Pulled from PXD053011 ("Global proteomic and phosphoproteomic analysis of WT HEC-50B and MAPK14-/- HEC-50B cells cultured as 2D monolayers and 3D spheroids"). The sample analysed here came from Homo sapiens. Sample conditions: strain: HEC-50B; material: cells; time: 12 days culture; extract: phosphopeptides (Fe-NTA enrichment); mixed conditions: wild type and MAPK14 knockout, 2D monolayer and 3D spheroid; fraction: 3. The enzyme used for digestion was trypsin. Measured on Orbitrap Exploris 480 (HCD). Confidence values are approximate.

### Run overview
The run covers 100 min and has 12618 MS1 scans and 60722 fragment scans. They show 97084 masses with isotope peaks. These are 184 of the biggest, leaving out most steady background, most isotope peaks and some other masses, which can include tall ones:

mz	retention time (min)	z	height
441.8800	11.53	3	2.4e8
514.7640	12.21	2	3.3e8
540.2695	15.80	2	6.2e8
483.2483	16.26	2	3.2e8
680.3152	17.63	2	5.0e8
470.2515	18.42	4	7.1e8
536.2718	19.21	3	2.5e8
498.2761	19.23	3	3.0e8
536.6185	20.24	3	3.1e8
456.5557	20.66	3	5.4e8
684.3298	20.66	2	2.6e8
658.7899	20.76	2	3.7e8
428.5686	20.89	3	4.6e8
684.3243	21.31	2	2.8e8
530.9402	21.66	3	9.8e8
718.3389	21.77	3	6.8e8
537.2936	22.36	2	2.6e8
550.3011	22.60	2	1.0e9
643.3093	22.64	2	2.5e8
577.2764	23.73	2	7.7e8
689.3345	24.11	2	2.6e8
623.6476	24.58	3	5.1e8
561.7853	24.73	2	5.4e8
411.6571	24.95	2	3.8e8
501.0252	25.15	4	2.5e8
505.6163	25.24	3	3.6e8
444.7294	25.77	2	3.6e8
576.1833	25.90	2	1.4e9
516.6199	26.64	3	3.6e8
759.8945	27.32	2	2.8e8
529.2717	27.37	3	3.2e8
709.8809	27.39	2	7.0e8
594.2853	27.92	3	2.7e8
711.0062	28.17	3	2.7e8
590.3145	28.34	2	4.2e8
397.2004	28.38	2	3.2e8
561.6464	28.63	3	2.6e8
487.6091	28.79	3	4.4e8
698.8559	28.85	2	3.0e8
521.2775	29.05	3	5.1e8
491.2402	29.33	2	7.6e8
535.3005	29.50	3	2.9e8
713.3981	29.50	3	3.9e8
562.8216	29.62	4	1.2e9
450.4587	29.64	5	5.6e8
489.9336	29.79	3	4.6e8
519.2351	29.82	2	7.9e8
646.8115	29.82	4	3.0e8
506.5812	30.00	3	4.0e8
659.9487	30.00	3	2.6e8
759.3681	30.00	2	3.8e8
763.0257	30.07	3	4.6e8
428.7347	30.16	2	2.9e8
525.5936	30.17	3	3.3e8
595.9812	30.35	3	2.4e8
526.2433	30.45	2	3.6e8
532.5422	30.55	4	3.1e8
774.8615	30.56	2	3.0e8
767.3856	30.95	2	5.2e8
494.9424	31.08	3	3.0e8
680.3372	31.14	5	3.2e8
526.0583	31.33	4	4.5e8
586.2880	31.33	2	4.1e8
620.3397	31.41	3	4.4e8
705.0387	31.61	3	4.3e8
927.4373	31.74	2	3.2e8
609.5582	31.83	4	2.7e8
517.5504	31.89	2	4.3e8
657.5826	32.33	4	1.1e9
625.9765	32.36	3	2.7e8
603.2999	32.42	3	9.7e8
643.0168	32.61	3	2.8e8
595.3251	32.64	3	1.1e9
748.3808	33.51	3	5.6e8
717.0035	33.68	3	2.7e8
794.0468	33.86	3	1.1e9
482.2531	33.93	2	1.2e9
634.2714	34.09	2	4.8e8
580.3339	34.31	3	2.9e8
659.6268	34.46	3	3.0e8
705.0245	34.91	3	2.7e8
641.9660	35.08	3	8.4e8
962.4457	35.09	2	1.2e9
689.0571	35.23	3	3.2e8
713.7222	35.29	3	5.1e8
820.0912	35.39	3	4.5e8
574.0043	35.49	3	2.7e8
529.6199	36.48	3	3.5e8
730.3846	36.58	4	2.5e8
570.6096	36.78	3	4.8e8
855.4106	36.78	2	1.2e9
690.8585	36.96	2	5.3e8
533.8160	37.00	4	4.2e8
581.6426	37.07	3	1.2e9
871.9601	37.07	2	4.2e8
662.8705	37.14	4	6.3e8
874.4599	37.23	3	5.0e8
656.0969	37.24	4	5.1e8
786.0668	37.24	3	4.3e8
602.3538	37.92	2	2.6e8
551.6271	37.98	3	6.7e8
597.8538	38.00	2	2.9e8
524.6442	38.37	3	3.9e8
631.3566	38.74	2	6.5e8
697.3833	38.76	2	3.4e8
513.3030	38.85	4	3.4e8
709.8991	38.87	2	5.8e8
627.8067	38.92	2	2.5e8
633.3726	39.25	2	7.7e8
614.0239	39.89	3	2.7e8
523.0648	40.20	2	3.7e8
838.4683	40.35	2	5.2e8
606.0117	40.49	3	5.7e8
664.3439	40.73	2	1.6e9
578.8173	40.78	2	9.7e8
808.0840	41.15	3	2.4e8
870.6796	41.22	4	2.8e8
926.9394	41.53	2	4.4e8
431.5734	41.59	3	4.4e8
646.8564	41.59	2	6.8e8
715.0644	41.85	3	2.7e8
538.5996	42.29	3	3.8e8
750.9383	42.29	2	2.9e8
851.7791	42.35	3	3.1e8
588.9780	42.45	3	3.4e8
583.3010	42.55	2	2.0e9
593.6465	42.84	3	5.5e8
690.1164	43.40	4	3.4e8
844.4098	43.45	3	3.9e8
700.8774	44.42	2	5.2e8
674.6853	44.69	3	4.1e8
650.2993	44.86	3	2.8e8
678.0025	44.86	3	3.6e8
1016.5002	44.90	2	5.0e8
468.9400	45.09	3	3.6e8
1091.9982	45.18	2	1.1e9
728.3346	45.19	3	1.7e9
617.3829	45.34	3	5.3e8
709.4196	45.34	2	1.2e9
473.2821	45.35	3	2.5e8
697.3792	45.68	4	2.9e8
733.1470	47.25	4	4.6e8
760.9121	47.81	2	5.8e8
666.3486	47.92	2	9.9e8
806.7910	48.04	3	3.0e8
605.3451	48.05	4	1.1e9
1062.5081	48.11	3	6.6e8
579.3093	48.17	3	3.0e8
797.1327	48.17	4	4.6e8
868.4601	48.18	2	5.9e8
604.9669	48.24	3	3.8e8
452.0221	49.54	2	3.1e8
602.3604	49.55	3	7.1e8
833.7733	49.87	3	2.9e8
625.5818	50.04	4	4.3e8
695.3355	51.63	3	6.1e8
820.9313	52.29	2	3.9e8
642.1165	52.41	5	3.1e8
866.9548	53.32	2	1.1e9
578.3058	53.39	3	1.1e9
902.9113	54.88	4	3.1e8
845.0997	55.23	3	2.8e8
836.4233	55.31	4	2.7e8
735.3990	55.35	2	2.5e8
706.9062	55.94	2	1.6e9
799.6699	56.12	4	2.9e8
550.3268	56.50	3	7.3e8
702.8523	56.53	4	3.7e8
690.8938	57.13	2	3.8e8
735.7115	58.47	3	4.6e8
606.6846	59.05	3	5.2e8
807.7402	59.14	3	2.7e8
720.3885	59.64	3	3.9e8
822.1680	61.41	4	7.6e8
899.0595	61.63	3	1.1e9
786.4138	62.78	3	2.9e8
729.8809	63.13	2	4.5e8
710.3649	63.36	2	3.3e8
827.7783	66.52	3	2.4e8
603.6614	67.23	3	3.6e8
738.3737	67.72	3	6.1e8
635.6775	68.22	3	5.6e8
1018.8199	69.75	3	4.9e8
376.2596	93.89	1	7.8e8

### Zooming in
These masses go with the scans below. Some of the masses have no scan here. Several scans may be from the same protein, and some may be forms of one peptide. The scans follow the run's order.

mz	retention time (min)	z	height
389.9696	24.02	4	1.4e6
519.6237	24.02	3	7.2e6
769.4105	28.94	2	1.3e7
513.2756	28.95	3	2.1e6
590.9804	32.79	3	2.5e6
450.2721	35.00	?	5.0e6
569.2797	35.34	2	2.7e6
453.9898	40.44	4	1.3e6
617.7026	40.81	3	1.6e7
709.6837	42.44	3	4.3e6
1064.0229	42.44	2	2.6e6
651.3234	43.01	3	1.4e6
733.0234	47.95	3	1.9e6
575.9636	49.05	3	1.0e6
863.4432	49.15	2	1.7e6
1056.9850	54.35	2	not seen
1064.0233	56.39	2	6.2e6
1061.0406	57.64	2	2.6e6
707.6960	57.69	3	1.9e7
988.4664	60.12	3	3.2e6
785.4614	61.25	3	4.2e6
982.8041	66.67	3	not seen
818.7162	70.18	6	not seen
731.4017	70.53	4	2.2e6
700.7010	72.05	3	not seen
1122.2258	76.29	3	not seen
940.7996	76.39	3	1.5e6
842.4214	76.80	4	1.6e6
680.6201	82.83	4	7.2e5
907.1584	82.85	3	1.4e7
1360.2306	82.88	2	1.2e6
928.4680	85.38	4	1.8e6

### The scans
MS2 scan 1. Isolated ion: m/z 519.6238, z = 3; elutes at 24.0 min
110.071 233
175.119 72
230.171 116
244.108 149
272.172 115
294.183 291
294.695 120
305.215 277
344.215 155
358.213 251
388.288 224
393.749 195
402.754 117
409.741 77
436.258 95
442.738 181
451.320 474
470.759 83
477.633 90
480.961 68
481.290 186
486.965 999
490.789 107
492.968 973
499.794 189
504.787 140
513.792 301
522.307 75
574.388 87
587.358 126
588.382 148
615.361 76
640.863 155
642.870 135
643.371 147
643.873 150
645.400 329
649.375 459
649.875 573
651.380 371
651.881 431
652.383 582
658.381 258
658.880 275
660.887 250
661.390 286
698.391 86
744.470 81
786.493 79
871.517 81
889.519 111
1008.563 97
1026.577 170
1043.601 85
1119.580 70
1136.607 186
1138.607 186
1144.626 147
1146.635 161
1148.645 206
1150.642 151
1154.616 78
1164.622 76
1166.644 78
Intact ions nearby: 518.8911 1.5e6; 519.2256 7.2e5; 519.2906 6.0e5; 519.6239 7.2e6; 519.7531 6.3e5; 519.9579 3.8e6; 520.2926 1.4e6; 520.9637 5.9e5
Ions assigned: y1 451.320, y2 588.382, y2^2 294.695, y3 645.400, y4 744.470, y7-H3PO4^2 499.794, b3-H3PO4 587.358, b3-H3PO4^2 294.183, b4-H3PO4^2 358.213, b6-H3PO4 871.517, b6-H3PO4^2 436.258, b7-H3PO4 1008.563, b7-H3PO4^2 504.787, p-H3PO4^3 486.965, imm(H) 110.071, cleaved tag 305.215
Peptide: (tmtpro)-RGS(ph)QVGHK(tmtpro), very strong
Protein: RRP12-like protein (RRP12, Q5JTH9)

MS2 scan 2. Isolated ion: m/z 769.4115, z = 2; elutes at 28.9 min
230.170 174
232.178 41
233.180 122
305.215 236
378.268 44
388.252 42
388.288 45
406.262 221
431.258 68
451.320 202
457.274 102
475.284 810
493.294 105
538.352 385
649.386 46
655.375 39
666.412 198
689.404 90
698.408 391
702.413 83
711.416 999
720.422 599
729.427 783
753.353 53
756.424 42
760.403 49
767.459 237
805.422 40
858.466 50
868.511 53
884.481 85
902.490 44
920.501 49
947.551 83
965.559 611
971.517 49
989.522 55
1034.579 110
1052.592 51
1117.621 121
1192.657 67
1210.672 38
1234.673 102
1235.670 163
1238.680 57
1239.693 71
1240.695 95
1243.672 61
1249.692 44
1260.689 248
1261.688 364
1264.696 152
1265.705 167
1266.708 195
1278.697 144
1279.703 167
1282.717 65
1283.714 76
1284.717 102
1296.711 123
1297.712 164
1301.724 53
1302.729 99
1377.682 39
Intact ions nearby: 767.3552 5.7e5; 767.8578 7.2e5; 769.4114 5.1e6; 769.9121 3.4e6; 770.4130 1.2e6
Ions assigned: y1 451.320, y2 538.352, y3 666.412, y4 767.459, y5 868.511, y6 965.559, b1 406.262, y3-NH3 649.386, y6-H2O 947.551, y7-H3PO4 1034.579, b2-H3PO4 475.284, b4-H2O 753.353, b6-H3PO4 902.490, b7-H3PO4 989.522, a1 378.268, p-H3PO4^2 720.422, p-H2O^2 760.403, cleaved tag 305.215
Peptide: (tmtpro)-TS(ph)PTTQSK(tmtpro), strong
Protein: Telomere-associated protein RIF1 (RIF1, Q5UIP0)

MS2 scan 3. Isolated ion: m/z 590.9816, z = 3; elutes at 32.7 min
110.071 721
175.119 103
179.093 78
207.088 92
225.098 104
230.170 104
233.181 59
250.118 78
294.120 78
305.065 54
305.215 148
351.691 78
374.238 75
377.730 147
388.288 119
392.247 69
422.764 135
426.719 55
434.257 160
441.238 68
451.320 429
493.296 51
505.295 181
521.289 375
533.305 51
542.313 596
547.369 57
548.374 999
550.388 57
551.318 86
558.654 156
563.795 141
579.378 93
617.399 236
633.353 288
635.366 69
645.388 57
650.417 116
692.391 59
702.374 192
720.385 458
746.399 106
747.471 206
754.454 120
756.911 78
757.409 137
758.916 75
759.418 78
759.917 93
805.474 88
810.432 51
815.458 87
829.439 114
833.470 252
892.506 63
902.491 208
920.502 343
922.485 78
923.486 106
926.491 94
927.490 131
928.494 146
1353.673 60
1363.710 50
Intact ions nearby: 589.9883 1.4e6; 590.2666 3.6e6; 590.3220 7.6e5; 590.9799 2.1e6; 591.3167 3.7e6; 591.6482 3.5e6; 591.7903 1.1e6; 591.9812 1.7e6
Ions assigned: y1 451.320, y2 579.378, y3 650.417, y4 747.471, y4^2 374.238, y5^2 422.764, b1 392.247, b2 521.289, b4 746.399, b5-H3PO4 829.439, b6-H3PO4 926.491, a2 493.296, cleaved tag 305.215
Peptide: (tmtpro)-SEPQT(ph)PPAQK(tmtpro), very strong
Protein: Microtubule-associated protein 1A (MAP1A, P78559)

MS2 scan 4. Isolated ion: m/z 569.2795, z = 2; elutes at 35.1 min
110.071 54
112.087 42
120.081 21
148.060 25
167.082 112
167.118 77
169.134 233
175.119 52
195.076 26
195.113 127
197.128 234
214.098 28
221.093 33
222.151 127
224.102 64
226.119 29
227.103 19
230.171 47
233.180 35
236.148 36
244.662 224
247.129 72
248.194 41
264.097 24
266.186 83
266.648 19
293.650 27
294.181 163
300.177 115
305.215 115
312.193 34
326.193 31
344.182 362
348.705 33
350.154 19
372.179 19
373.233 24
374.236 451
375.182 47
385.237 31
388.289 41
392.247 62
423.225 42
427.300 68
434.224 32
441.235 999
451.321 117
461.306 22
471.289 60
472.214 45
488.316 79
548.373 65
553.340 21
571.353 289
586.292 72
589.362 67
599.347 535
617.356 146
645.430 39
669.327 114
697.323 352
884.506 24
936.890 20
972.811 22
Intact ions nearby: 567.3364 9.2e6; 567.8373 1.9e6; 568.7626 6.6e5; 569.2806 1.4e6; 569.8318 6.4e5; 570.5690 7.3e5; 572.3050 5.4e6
Ions assigned: y1 148.060, y2 247.129, y3 344.182, y4 441.235, b1 472.214, b3 697.323, y4-H2O 423.225, b2-H3PO4 471.289, b3-H3PO4 599.347, a3 669.327, int. PPV 294.181, cleaved tag 305.215
Peptide: (tmtpro)-S(ph)PQPPVE, very strong
Protein: Heterogeneous nuclear ribonucleoprotein U (HNRNPU, Q00839)

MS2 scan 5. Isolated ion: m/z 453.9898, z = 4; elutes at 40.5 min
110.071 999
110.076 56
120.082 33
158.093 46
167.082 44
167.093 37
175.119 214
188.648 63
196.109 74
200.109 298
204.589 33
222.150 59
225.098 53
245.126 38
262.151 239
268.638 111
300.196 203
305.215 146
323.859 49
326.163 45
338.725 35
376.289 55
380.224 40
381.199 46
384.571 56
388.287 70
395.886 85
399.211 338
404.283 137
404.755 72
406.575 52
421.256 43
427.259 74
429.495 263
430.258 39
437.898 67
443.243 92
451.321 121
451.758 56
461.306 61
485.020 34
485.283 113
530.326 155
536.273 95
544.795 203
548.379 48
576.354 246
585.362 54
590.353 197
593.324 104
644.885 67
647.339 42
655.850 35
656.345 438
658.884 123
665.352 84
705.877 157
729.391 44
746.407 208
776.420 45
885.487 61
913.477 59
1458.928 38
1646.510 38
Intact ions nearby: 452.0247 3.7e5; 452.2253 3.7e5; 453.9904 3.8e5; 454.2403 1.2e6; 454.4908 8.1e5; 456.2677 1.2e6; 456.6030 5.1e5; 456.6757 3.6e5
Ions assigned: y1 175.119, y2 262.151, y3 399.211, y3^2 200.109, y4 536.273, y4^2 268.638, y6 746.407, y7^2 451.758, y8^2 544.795, y9^2 593.324, y9^3 395.886, b1 404.283, b2 461.306, y1-NH3 158.093, y2-NH3 245.126, y3-H2O 381.199, y7-NH3 885.487, y7-NH3^2 443.243, y11-H3PO4^2 656.345, b3-H3PO4 530.326, b6-H3PO4^2 485.283, b8-H3PO4^2 590.353, b9-H3PO4^2 658.884, a1 376.289, p-H3PO4^4 429.495, int. HS 225.098, imm(H) 110.071, cleaved tag 305.215
Peptide: (tmtpro)-VGS(ph)PWRPLHHSR, very strong
Protein: Centriolar satellite-associated tubulin polyglutamylase complex regulator 1 (CSTPP1, Q9H6J7)

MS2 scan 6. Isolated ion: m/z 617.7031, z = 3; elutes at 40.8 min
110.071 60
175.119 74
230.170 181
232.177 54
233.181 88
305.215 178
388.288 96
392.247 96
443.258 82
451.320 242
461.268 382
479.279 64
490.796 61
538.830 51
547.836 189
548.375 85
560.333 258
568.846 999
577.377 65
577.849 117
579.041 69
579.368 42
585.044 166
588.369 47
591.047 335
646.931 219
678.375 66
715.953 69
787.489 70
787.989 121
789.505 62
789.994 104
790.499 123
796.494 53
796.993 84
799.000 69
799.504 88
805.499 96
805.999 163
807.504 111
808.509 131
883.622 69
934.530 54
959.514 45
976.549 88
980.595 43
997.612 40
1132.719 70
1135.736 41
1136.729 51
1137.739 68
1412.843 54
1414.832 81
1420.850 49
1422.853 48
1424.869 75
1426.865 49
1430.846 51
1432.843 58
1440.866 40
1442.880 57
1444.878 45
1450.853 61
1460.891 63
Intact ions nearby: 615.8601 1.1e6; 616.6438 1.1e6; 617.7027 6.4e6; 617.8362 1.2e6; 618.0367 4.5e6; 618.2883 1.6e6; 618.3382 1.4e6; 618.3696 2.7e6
Ions assigned: y1 451.320, y2 883.622, y6^2 646.931, b1 392.247, b2-H3PO4 461.268, p-H3PO4^3 585.044, cleaved tag 305.215
Peptide: (tmtpro)-SS(ph)PVNVK(tmtpro)K(tmtpro), very strong
Protein: Heterogeneous nuclear ribonucleoprotein U (HNRNPU, Q00839)

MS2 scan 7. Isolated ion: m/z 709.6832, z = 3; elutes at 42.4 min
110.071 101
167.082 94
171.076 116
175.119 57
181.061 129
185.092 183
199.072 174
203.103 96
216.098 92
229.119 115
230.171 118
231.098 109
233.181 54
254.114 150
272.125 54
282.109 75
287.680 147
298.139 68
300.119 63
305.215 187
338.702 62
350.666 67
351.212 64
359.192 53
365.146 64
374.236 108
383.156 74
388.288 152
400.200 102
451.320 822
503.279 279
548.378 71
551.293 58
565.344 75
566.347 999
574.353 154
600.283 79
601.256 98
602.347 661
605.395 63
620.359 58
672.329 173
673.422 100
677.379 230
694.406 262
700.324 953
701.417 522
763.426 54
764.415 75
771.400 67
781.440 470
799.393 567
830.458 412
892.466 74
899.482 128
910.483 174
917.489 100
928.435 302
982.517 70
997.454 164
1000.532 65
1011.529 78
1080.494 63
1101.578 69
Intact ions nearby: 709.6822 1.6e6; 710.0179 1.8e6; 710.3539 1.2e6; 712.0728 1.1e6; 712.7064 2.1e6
Ions assigned: y1 451.320, y2 566.347, y3 694.406, y4 781.440, y5 910.483, y6 1011.529, b2 601.256, b3 700.324, b4 799.393, b5 928.435, y3-NH3 677.379, y3-H2O^2 338.702, y4-H2O 763.426, y4-NH3 764.415, y5-H2O 892.466, b2-H3PO4 503.279, b3-H3PO4 602.347, b4-H3PO4 701.417, b5-H3PO4 830.458, b6-H3PO4 917.489, b6-H2O 997.454, a3 672.329, a4 771.400, int. TT-H2O 185.092, int. TT 203.103, int. SQ 216.098, int. EV 229.119, int. TE 231.098, cleaved tag 305.215
Peptide: (tmtpro)-S(ph)EVVESTTESQDK(tmtpro), very strong
Protein: Telomere-associated protein RIF1 (RIF1, Q5UIP0)

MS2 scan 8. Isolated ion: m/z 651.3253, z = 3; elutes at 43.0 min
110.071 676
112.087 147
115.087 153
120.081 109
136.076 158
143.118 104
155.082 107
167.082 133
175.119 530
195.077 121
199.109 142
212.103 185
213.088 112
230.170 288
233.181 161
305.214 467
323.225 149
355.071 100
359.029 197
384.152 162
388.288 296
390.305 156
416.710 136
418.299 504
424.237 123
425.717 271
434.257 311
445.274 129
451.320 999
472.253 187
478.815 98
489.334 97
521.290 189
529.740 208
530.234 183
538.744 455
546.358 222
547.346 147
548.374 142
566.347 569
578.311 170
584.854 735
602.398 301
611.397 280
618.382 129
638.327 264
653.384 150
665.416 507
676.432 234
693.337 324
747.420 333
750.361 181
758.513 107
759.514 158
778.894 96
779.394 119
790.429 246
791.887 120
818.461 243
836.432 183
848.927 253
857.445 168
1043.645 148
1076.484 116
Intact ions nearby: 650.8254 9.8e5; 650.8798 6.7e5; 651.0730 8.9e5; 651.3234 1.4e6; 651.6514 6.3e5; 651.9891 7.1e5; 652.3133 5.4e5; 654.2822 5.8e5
Ions assigned: y1 451.320, y2 566.347, y3 665.416, b2 521.290, b3 578.311, b4 693.337, b5 750.361, b8-H3PO4 1076.484, cleaved tag 305.214
Peptide: (tmtpro)-SEGDGT(ph)QDIVDK(tmtpro), strong
Protein: Telomere-associated protein RIF1 (RIF1, Q5UIP0)

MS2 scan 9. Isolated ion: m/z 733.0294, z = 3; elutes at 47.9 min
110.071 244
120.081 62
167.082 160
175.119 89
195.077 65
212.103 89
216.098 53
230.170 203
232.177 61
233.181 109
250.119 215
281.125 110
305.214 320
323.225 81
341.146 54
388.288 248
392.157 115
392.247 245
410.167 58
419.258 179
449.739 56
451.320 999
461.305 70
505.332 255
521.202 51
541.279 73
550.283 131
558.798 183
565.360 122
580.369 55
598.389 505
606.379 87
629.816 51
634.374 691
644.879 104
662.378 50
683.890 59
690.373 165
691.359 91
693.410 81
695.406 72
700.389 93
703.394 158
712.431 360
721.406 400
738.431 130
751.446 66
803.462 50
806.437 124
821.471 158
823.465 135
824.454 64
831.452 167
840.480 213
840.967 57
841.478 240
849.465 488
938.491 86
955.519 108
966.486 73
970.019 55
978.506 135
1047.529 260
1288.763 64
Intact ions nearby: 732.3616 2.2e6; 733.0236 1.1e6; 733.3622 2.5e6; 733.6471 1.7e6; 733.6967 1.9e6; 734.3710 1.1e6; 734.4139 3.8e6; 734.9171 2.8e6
Ions assigned: y1 451.320, y2 598.389, y3 712.431, y4 841.478, y5 955.519, b1 392.247, b2 505.332, b3 634.374, b4 721.406, b5 849.465, b6 978.506, y3-NH3 695.406, y4-H2O 823.465, y4-NH3 824.454, y5-NH3 938.491, b4-H2O 703.394, b5-H2O 831.452, b7-H3PO4 1047.529, a3 606.379, a4 693.410, a5 821.471, int. PN 212.103, int. SQ 216.098, int. PNE 341.146, imm(F) 120.081, cleaved tag 305.214
Peptide: (tmtpro)-SLESQES(ph)PNENFK(tmtpro), very strong
Protein: Telomere-associated protein RIF1 (RIF1, Q5UIP0)

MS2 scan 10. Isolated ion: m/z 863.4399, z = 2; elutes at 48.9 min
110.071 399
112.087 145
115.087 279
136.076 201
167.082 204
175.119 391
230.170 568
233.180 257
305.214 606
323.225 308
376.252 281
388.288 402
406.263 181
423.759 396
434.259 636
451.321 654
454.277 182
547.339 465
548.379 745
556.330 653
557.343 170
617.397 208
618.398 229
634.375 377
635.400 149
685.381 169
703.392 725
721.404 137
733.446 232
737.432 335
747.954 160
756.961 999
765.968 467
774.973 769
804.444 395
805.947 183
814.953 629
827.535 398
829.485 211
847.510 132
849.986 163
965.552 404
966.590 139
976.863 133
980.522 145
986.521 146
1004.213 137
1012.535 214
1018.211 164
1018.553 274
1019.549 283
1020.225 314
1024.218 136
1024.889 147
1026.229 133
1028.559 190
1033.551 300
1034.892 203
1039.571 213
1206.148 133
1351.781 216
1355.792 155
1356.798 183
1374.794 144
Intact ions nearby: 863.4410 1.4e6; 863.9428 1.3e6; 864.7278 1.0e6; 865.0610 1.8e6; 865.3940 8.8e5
Ions assigned: y1 451.321, y2 548.379, b1 434.259, b2 547.339, b3 634.375, y3-H3PO4 617.397, y5-H3PO4 827.535, b4-H3PO4 703.392, a1 406.263, cleaved tag 305.214
Peptide: (tmtpro)-ELSS(ph)PIS(ph)PK(tmtpro), very strong
Protein: Microtubule-associated protein 1A (MAP1A, P78559)

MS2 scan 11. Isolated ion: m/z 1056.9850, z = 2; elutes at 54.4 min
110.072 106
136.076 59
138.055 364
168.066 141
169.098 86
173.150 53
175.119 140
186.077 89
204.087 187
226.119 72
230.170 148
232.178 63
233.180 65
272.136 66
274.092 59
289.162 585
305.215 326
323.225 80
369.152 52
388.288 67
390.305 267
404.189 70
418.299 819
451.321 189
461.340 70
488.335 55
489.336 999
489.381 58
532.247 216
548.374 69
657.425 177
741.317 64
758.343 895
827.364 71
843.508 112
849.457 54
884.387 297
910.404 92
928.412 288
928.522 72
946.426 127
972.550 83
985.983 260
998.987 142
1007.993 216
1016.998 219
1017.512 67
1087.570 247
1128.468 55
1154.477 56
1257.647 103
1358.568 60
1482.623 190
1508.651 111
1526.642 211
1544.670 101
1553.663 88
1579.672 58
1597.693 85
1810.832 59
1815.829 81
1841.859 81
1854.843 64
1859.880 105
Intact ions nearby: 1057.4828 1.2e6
Ions assigned: y1 175.119, y2 289.162, y3 404.189, y4 532.247, y6 758.343, b1 418.299, b2 489.336, b4 657.425, b5 843.508, b6 972.550, b7 1087.570, y2-NH3 272.136, y6-NH3 741.317, y7-H3PO4 827.364, y8-H3PO4 928.412, y11-H3PO4 1358.568, y13-H3PO4 1526.642, y14-H3PO4 1597.693, b9-H3PO4 1257.647, a1 390.305, a2 461.340, p-H3PO4^2 1007.993, int. AP 169.098, cleaved tag 305.215
Peptide: (tmtpro)-LAPAWEDTS(ph)PEQDNR, very strong
Protein: Microtubule-associated protein 1A (MAP1A, P78559)

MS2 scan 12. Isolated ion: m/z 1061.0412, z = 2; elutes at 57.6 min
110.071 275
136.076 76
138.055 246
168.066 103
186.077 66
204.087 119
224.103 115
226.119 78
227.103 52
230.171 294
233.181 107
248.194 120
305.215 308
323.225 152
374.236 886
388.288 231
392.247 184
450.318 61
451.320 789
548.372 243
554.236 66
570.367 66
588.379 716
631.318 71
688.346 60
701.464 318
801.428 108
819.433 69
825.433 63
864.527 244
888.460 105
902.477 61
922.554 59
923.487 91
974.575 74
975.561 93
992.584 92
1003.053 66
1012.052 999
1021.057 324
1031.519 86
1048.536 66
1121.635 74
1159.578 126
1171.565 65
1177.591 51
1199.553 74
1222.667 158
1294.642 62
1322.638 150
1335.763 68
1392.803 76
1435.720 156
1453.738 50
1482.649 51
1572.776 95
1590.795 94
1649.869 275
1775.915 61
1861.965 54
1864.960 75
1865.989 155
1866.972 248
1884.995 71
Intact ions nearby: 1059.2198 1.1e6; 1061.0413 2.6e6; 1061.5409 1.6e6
Ions assigned: y1 451.320, y2 588.379, y3 701.464, y4 864.527, y5 992.584, y6 1121.635, y7 1222.667, y8 1335.763, y11 1649.869, y11^2 825.433, y2-H2O 570.367, y5-NH3 975.561, b3-H3PO4 631.318, b4-H3PO4 688.346, b5-H3PO4 801.428, b6-H3PO4 902.477, b7-H3PO4 1031.519, b8-H3PO4 1159.578, b9-H3PO4 1322.638, b10-H3PO4 1435.720, b11-H3PO4 1572.776, p-H3PO4^2 1012.052, imm(H) 110.071, imm(Y) 136.076, cleaved tag 305.215
Peptide: (tmtpro)-S(ph)PC(cam)GLTEQYLHK(tmtpro), very strong
Protein: Microtubule-associated protein 1A (MAP1A, P78559)

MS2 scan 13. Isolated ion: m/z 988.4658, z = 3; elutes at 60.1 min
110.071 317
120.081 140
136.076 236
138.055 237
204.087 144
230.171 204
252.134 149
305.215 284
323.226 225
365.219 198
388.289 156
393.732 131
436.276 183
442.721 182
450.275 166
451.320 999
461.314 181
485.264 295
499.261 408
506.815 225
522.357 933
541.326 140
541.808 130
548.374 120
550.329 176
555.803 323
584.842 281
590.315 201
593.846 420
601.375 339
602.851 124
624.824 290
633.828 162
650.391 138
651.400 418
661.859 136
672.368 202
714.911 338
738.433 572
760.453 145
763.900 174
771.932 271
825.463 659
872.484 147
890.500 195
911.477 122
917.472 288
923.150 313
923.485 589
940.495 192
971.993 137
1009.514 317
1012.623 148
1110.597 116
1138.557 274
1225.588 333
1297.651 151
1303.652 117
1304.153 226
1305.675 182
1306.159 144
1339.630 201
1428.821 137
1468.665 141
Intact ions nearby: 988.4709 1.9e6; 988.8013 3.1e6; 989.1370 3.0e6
Ions assigned: y1 451.320, y2 522.357, y3 651.400, y4 738.433, y5 825.463, y6 940.495, b1 461.314, b5^2 442.721, b6^2 499.261, b7 1110.597, b7^2 555.803, b11^2 763.900, y7-H3PO4 1009.514, y8-H3PO4 1138.557, y9-H3PO4 1225.588, y10-H3PO4 1339.630, y11-H3PO4 1468.665, b3-H3PO4 601.375, b4-H3PO4^2 365.219, b5-H3PO4^2 393.732, b6-H3PO4^2 450.275, b7-H3PO4 1012.623, b7-H3PO4^2 506.815, b8-H3PO4^2 550.329, b8-H2O^2 590.315, b9-H3PO4^2 593.846, b9-H2O^2 633.828, b10-H3PO4^2 650.391, b11-H3PO4 1428.821, b11-H3PO4^2 714.911, b12-H3PO4^2 771.932, cleaved tag 305.215
Peptide: (tmtpro)-RAS(ph)QGLLSSIENSES(ph)DSSEAK(tmtpro), strong
Protein: Telomere-associated protein RIF1 (RIF1, Q5UIP0)

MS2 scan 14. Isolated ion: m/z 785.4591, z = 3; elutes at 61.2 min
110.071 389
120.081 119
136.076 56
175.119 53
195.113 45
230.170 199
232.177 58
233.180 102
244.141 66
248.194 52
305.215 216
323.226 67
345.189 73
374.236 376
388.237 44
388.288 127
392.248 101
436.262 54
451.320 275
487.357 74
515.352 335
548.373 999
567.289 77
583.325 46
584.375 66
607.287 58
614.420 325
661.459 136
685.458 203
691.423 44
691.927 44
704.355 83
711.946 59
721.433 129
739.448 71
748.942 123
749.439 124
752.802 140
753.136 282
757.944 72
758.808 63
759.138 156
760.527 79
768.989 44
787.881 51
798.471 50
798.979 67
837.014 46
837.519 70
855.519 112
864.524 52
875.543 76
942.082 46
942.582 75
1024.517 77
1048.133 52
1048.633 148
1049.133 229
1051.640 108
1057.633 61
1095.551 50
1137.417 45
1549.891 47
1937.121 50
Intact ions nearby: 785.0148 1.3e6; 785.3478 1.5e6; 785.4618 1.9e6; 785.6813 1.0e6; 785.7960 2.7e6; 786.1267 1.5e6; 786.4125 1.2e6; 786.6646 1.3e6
Ions assigned: y1 451.320, y2 548.373, y3 661.459, y4 760.527, y5 875.543, y7^2 711.946, y9^2 837.014, y11^2 942.082, b3-H3PO4 584.375, b4-H3PO4 721.433, b7-H3PO4^2 691.423, b8-H3PO4^2 748.942, b9-H3PO4^2 798.471, p-H3PO4^3 752.802, imm(H) 110.071, cleaved tag 305.215, b7-H3PO4^2 13C 691.927, b8-H3PO4^2 13C 749.439, p-H3PO4^3 13C 753.136, b9-H3PO4^2 13C 798.979, y9^2 13C 837.519, y11^2 13C 942.582
Peptide: (tmtpro)-S(ph)PLHIK(tmtpro)DDVLPK(tmtpro), very strong
Protein: Telomere-associated protein RIF1 (RIF1, Q5UIP0)

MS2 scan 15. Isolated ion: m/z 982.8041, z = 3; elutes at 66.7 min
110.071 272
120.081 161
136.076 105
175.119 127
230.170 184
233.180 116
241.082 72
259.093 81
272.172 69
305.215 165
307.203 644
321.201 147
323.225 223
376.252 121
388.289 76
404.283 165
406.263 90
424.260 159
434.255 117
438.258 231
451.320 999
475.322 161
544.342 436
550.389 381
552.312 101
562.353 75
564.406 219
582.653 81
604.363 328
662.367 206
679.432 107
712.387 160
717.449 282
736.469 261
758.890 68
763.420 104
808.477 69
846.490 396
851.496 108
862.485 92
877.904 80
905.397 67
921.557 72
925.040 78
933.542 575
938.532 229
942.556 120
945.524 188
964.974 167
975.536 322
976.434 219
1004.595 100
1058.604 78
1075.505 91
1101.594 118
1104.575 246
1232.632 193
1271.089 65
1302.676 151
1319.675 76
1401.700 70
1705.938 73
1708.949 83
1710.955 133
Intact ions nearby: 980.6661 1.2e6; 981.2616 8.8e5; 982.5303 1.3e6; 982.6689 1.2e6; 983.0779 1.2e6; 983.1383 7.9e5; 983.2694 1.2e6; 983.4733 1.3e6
Ions assigned: y1 451.320, y2 550.389, y3 736.469, y4 851.496, y5 938.532, y6 1101.594, b1 404.283, b2 475.322, b3 604.363, b4 717.449, b5 846.490, b6 975.536, b7 1104.575, b8 1232.632, b9 1319.675, y10-H3PO4 1401.700, imm(Y) 136.076, cleaved tag 305.215
Peptide: (tmtpro)-VAELEEEQSQGS(ph)SSYSDWVK(tmtpro), very weak or (tmtpro)-VAELEEEQSQGSSS(ph)YSDWVK(tmtpro), very weak or (tmtpro)-VAELEEEQSQGSS(ph)SYSDWVK(tmtpro), very weak
Same sequence; the site is what is uncertain.
Protein: Microtubule-associated protein 1A (MAP1A, P78559)

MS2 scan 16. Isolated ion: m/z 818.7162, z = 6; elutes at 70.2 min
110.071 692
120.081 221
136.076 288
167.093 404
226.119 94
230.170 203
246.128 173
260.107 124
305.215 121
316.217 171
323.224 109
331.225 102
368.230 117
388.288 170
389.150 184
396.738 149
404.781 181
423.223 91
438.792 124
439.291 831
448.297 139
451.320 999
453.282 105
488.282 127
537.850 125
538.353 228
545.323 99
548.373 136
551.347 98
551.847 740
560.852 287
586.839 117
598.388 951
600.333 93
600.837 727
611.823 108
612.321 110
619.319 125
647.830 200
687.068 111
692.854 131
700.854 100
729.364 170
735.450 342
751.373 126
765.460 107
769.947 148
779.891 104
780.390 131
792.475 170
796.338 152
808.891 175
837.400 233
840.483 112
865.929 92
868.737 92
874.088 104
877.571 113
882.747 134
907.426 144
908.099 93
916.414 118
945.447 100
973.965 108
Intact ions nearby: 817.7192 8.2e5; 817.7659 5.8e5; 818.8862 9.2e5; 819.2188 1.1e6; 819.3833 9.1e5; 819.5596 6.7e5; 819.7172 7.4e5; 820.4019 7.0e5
Ions assigned: y1 451.320, y2 598.388, y3 735.450, y3^2 368.230, y7^2 619.319, y8^2 700.854, y9^2 751.373, y10^2 808.891, y12^2 945.447, b2^2 404.781, b3^2 488.282, b5^2 600.837, b3-H3PO4 877.571, b3-H3PO4^2 439.291, b5-H3PO4^2 551.847, int. PQ 226.119, int. VC(cam) 260.107, int. C(cam)LD 389.150, int. PPVE 423.223, imm(H) 110.071, imm(F) 120.081, imm(Y) 136.076, cleaved tag 305.215
Peptide: (tmtpro)-AK(tmtpro)S(ph)PQPPVEEEDEHFDDT(ph)VVC(cam)LDTYNC(cam)DLHFK(tmtpro), strong
Protein: Heterogeneous nuclear ribonucleoprotein U (HNRNPU, Q00839)

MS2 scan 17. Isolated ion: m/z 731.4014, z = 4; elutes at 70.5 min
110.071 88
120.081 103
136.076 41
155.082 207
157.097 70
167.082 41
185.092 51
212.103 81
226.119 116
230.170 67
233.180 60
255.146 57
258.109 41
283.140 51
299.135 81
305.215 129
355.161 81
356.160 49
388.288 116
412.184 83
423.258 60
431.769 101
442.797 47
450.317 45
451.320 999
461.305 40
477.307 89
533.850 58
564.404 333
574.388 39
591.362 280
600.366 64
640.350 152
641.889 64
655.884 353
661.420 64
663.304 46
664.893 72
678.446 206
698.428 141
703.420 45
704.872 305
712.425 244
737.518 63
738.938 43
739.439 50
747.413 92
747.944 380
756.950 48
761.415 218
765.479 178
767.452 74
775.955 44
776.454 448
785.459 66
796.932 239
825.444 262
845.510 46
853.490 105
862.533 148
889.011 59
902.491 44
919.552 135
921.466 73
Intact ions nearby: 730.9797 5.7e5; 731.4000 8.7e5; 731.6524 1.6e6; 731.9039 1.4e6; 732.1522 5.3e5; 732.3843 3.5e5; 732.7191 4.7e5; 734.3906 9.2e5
Ions assigned: y1 451.320, y2 564.404, y3 678.446, y4 765.479, y5 862.533, y5^2 431.769, y6 919.552, b1 737.518, b2^2 442.797, b5^2 640.350, b6^2 704.872, b7^2 761.415, b8^2 796.932, b9^2 825.444, y3-NH3 661.420, y5-NH3 845.510, y5-NH3^2 423.258, b3-H3PO4^2 477.307, b4-H3PO4^2 533.850, b5-H3PO4^2 591.362, b6-H3PO4^2 655.884, b7-H3PO4^2 712.425, b8-H3PO4^2 747.944, b9-H3PO4^2 776.454, b11-H3PO4^2 853.490, b12-H3PO4^2 889.011, int. GP 155.082, int. PS-CO 157.097, int. PS-H2O 167.082, int. PS 185.092, int. GPG 212.103, int. AGP 226.119, int. GAE 258.109, int. AGPG 283.140, int. PSN 299.135, int. PGAE 355.161, int. PGAEG 412.184, imm(F) 120.081, cleaved tag 305.215
Peptide: (tmtpro)-K(tmtpro)FS(ph)LDELAGPGAEGPSNLK(tmtpro), very strong
Protein: E3 ubiquitin-protein ligase RNF8 (RNF8, O76064)

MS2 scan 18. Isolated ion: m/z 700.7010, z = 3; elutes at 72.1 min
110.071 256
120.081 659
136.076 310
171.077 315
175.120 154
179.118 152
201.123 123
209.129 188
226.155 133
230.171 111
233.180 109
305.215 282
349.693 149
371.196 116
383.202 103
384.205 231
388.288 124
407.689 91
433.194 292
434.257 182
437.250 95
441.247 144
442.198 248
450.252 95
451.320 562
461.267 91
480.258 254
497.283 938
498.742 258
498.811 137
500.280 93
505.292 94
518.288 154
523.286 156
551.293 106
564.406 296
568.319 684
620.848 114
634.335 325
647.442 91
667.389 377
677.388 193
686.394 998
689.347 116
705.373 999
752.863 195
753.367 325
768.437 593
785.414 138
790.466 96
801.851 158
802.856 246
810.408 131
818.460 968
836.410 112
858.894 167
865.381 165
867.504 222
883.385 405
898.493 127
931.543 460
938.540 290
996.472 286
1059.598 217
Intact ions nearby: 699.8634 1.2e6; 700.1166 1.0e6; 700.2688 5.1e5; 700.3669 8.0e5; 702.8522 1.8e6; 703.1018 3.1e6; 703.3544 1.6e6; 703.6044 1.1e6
Ions assigned: y1 175.120, y5 497.283, y6 568.319, y7 667.389, y8 768.437, y9 867.504, y9^2 434.257, y10 938.540, y4-NH3 383.202, y5-NH3 480.258, y6-NH3 551.293, b2-H3PO4 461.267, b3-H3PO4 518.288, b6-H2O 883.385, b7-H2O 996.472, imm(F) 120.081, cleaved tag 305.215
Peptide: (tmtpro)-SS(ph)GPTSLFAVTVAPPGAR via the M+1 peak, moderate or (tmtpro)-S(ph)SGPTSLFAVTVAPPGAR via the M+1 peak, very weak
Same sequence; the site is what is uncertain.
Protein: Heterogeneous nuclear ribonucleoprotein U (HNRNPU, Q00839)

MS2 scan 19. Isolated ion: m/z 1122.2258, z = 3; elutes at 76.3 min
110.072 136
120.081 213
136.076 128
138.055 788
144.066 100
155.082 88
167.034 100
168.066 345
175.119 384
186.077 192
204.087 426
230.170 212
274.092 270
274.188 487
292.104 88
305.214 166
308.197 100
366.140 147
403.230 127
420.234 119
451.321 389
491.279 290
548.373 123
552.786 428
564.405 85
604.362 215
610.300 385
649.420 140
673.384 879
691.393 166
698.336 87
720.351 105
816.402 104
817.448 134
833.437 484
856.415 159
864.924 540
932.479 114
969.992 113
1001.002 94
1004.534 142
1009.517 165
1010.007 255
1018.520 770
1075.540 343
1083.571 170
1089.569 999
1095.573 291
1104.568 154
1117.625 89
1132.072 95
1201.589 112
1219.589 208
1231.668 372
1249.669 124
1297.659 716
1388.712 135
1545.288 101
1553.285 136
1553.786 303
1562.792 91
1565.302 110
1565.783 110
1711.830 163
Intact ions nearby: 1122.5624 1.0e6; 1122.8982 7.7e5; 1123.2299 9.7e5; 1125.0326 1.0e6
Ions assigned: y1 175.119, y2 274.188, y3 403.230, y6 720.351, y7 833.437, y9 1104.568, y9^2 552.786, y10 1219.589, y10^2 610.300, y14^2 816.402, y15^2 864.924, y17^2 969.992, y18^2 1018.520, y19^2 1075.540, y23^2 1297.659, b2 491.279, b3 604.362, y10-H2O 1201.589, y15-NH3^2 856.415, y18-H2O^2 1009.517, y18-NH3^2 1010.007, y25-H3PO4^2 1388.712, b4-H3PO4 673.384, b7-H3PO4 1004.534, b8-H3PO4 1117.625, b9-H3PO4 1231.668, p-H3PO4^3 1089.569, int. PPL 308.197, imm(F) 120.081, cleaved tag 305.214
Peptide: (tmtpro)-GELS(ph)PSFLNPPLPPSIDDRDLSTEEVR, moderate or (tmtpro)-GELSPS(ph)FLNPPLPPSIDDRDLSTEEVR, very weak
Same sequence; the site is what is uncertain.
Protein: Microtubule-associated protein 1A (MAP1A, P78559)

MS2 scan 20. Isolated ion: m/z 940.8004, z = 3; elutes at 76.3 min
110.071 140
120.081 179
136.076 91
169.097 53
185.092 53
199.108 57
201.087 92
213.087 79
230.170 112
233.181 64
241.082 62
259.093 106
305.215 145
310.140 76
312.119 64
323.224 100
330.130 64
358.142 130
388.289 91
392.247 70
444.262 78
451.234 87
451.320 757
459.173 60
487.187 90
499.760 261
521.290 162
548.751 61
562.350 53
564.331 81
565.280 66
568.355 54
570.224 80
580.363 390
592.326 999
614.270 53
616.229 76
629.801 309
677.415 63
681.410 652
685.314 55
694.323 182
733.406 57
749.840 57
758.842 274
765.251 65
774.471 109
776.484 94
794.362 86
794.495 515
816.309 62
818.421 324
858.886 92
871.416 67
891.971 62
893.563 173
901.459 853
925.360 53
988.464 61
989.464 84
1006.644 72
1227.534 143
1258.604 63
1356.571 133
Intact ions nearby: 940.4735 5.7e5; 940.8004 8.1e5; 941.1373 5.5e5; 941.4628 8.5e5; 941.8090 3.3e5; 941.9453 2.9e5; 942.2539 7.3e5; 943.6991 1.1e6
Ions assigned: y1 451.320, y2 580.363, y3 681.410, y4 794.495, y5 893.563, y6 1006.644, b1 392.247, b2 521.290, b3 592.326, b5 818.421, b8 1227.534, b9 1356.571, y2-H2O 562.350, y4-H2O 776.484, b6-H3PO4 901.459, b9-H3PO4 1258.604, a3 564.331, int. AP 169.097, int. EA 201.087, int. EE-H2O 241.082, int. EE 259.093, int. EEA-H2O 312.119, int. EEA 330.130, int. PME 358.142, int. EEEA 459.173, int. PMEE 487.187, int. PMEEE 616.229, int. PET(ph)PME 765.251, cleaved tag 305.215
Peptide: (tmtpro)-SEAPET(ph)PMEEEAELVLTEK(tmtpro), very strong
Protein: RRP12-like protein (RRP12, Q5JTH9)

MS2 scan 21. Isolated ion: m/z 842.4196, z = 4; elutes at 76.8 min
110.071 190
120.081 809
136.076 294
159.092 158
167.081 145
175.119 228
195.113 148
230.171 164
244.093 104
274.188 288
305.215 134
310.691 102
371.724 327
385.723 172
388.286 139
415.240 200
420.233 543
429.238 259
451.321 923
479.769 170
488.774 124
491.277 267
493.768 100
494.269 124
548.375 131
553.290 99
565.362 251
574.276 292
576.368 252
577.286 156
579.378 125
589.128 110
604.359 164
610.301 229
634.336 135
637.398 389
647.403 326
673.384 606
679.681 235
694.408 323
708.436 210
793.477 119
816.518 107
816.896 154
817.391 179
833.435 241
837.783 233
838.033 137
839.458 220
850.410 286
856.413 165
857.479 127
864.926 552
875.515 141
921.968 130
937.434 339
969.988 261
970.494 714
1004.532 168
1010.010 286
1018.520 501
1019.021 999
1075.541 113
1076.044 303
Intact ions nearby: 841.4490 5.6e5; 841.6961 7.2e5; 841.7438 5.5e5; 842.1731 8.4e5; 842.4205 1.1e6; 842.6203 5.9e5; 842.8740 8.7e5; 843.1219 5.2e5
Ions assigned: y1 175.119, y2 274.188, y7 833.435, y10^2 610.301, y15^2 864.926, y17^2 969.988, y18^2 1018.520, y19^2 1075.541, b2 491.277, b3 604.359, y15-NH3^2 856.413, y18-NH3^2 1010.010, b4-H3PO4 673.384, b5-H2O 850.410, b6-H3PO4 857.479, b6-H2O 937.434, b7-H3PO4 1004.532, a3 576.368, imm(F) 120.081, cleaved tag 305.215, y17^2 13C 970.494, y18^2 13C 1019.021, y19^2 13C 1076.044
Peptide: (tmtpro)-GELS(ph)PSFLNPPLPPSIDDRDLSTEEVR via the M+2 peak, weak or (tmtpro)-GELS(ph)PSFLN(deam)PPLPPSIDDRDLSTEEVR via the M+1 peak, weak
Deamidation and a 13C precursor both add about 1 Da.
Protein: Microtubule-associated protein 1A (MAP1A, P78559)

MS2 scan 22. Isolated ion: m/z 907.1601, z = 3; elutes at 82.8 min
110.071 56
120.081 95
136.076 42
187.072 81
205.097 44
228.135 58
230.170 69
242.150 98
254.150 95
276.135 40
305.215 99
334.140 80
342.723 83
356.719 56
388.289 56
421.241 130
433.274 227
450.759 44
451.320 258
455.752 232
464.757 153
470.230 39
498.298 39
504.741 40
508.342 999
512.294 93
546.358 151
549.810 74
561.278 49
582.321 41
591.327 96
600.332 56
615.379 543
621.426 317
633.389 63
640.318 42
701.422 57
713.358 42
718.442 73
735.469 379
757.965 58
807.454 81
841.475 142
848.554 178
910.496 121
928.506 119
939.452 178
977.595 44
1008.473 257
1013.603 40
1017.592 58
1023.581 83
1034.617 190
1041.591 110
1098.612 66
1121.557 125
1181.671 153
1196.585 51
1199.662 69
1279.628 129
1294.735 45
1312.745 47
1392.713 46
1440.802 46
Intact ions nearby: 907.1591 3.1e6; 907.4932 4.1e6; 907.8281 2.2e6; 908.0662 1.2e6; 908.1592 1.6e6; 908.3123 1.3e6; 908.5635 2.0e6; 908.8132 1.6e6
Ions assigned: y1 451.320, y2 508.342, y3 621.426, y4 735.469, y5 848.554, y6 977.595, y7 1034.617, b1 433.274, b2 546.358, b3 713.358, b5 939.452, b8 1196.585, y4-NH3 718.442, y7-NH3 1017.592, b3-H3PO4 615.379, b5-H3PO4 841.475, b6-H3PO4 928.506, b6-H2O 1008.473, b7-H3PO4 1041.591, b7-H2O 1121.557, b8-H3PO4 1098.612, b9-H3PO4 1199.662, b9-H2O 1279.628, b10-H3PO4 1312.745, b10-H2O 1392.713, b11-H3PO4 1440.802, int. GE 187.072, int. FG 205.097, int. LN 228.135, int. LQ 242.150, int. QF 276.135, int. FGE 334.140, imm(F) 120.081, cleaved tag 305.215
Peptide: (tmtpro)-QLS(ph)PESLGTLQFGELNLGK(tmtpro), very strong
Protein: Microtubule-associated protein 1A (MAP1A, P78559)

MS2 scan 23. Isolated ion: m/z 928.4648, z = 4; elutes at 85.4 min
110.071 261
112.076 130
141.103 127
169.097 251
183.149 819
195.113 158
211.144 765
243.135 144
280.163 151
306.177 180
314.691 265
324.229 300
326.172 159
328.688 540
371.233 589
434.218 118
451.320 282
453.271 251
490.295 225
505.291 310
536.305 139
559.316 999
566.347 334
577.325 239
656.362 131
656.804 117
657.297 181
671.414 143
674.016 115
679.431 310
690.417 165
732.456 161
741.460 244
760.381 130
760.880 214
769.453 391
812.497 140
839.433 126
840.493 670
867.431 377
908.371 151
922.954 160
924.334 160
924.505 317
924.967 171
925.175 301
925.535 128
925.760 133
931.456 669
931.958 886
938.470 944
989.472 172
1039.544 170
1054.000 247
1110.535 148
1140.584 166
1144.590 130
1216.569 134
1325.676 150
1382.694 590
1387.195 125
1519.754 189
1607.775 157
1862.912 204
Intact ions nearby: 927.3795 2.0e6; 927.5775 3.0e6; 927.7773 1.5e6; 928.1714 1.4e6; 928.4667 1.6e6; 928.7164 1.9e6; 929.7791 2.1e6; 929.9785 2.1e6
Ions assigned: y5 577.325, y6 690.417, y9 1039.544, y10 1140.584, y12 1325.676, y13 1382.694, y14 1519.754, y14^2 760.381, y18^2 931.456, b2 490.295, b3 657.297, b5 867.431, b6 938.470, y5-H2O^2 280.163, y18-NH3^2 922.954, y23-NH3^2 1216.569, b3-H3PO4 559.316, b4-H3PO4 656.362, b5-H3PO4 769.453, b6-H3PO4 840.493, a5 839.433, int. AP-CO 141.103, int. AP 169.097, int. PL-CO 183.149, int. PL 211.144, int. LE 243.135, int. PLL 324.229, int. PLLE 453.271, imm(H) 110.071, y14^2 13C 760.880, y18^2 13C 931.958
Peptide: (tmtpro)-GQS(ph)PLAPLLETLEDPSASHGGQTDAYLTLTSR via the M+1 peak, strong
Protein: Telomere-associated protein RIF1 (RIF1, Q5UIP0)

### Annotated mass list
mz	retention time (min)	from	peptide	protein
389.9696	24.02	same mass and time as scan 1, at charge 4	(tmtpro)-RGS(ph)QVGHK(tmtpro)	RRP12
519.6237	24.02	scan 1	(tmtpro)-RGS(ph)QVGHK(tmtpro)	RRP12
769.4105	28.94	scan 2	(tmtpro)-TS(ph)PTTQSK(tmtpro)	RIF1
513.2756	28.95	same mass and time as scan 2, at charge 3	(tmtpro)-TS(ph)PTTQSK(tmtpro)	RIF1
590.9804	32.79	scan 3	(tmtpro)-SEPQT(ph)PPAQK(tmtpro)	MAP1A
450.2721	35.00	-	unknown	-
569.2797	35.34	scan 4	(tmtpro)-S(ph)PQPPVE	HNRNPU
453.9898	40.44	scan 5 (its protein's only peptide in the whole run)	(tmtpro)-VGS(ph)PWRPLHHSR	CSTPP1 (rests on one peptide)
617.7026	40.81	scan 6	(tmtpro)-SS(ph)PVNVK(tmtpro)K(tmtpro)	HNRNPU
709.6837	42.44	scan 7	(tmtpro)-S(ph)EVVESTTESQDK(tmtpro)	RIF1
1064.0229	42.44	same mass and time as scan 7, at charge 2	(tmtpro)-S(ph)EVVESTTESQDK(tmtpro)	RIF1
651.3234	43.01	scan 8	(tmtpro)-SEGDGT(ph)QDIVDK(tmtpro)	RIF1
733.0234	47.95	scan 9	(tmtpro)-SLESQES(ph)PNENFK(tmtpro)	RIF1
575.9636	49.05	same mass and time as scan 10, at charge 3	(tmtpro)-ELSS(ph)PIS(ph)PK(tmtpro)	MAP1A
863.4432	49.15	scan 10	(tmtpro)-ELSS(ph)PIS(ph)PK(tmtpro)	MAP1A
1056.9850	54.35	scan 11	(tmtpro)-LAPAWEDTS(ph)PEQDNR	MAP1A
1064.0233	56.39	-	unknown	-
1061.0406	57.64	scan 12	(tmtpro)-S(ph)PC(cam)GLTEQYLHK(tmtpro)	MAP1A
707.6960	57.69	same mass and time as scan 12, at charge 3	(tmtpro)-S(ph)PC(cam)GLTEQYLHK(tmtpro)	MAP1A
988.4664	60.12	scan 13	(tmtpro)-RAS(ph)QGLLSSIENSES(ph)DSSEAK(tmtpro)	RIF1
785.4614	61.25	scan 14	(tmtpro)-S(ph)PLHIK(tmtpro)DDVLPK(tmtpro)	RIF1
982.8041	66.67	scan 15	(tmtpro)-VAELEEEQSQGS(ph)SSYSDWVK(tmtpro) (site uncertain)	MAP1A
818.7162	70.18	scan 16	(tmtpro)-AK(tmtpro)S(ph)PQPPVEEEDEHFDDT(ph)VVC(cam)LDTYNC(cam)DLHFK(tmtpro)	HNRNPU
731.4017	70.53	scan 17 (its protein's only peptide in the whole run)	(tmtpro)-K(tmtpro)FS(ph)LDELAGPGAEGPSNLK(tmtpro)	RNF8 (rests on one peptide)
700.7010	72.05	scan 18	(tmtpro)-SS(ph)GPTSLFAVTVAPPGAR via the M+1 peak (site uncertain)	HNRNPU
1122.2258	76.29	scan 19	(tmtpro)-GELS(ph)PSFLNPPLPPSIDDRDLSTEEVR (site uncertain)	MAP1A
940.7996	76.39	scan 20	(tmtpro)-SEAPET(ph)PMEEEAELVLTEK(tmtpro)	RRP12
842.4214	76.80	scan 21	(tmtpro)-GELS(ph)PSFLNPPLPPSIDDRDLSTEEVR via the M+2 peak (uncertain)	MAP1A
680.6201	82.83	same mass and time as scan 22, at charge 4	(tmtpro)-QLS(ph)PESLGTLQFGELNLGK(tmtpro)	MAP1A
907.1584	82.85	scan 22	(tmtpro)-QLS(ph)PESLGTLQFGELNLGK(tmtpro)	MAP1A
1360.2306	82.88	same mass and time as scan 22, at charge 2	(tmtpro)-QLS(ph)PESLGTLQFGELNLGK(tmtpro)	MAP1A
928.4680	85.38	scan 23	(tmtpro)-GQS(ph)PLAPLLETLEDPSASHGGQTDAYLTLTSR via the M+1 peak	RIF1

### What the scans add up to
- Scans 1 and 20: 2 peptides of RRP12-like protein (RRP12, Q5JTH9). These scans cover residues 72-90 and 1282-1289 of its 1297 residues.
- Scans 2, 7, 8, 9, 13, 14 and 23: 7 peptides of Telomere-associated protein RIF1 (RIF1, Q5UIP0). These scans cover residues 5-36, 1422-1434, 1454-1465, 1513-1524, 1540-1560, 1848-1860 and 2242-2249 of its 2472 residues.
- Scans 3, 10, 11, 12, 15, 19, 21 and 22: 7 peptides of Microtubule-associated protein 1A (MAP1A, P78559). These scans cover residues 106-125, 500-509, 1172-1183, 1216-1234, 1667-1681, 2016-2024 and 2446-2472 of its 2803 residues.
- Scans 4, 6, 16 and 18: 4 peptides of Heterogeneous nuclear ribonucleoprotein U (HNRNPU, Q00839). These scans cover residues 3-10, 187-204 and 269-300 of its 825 residues.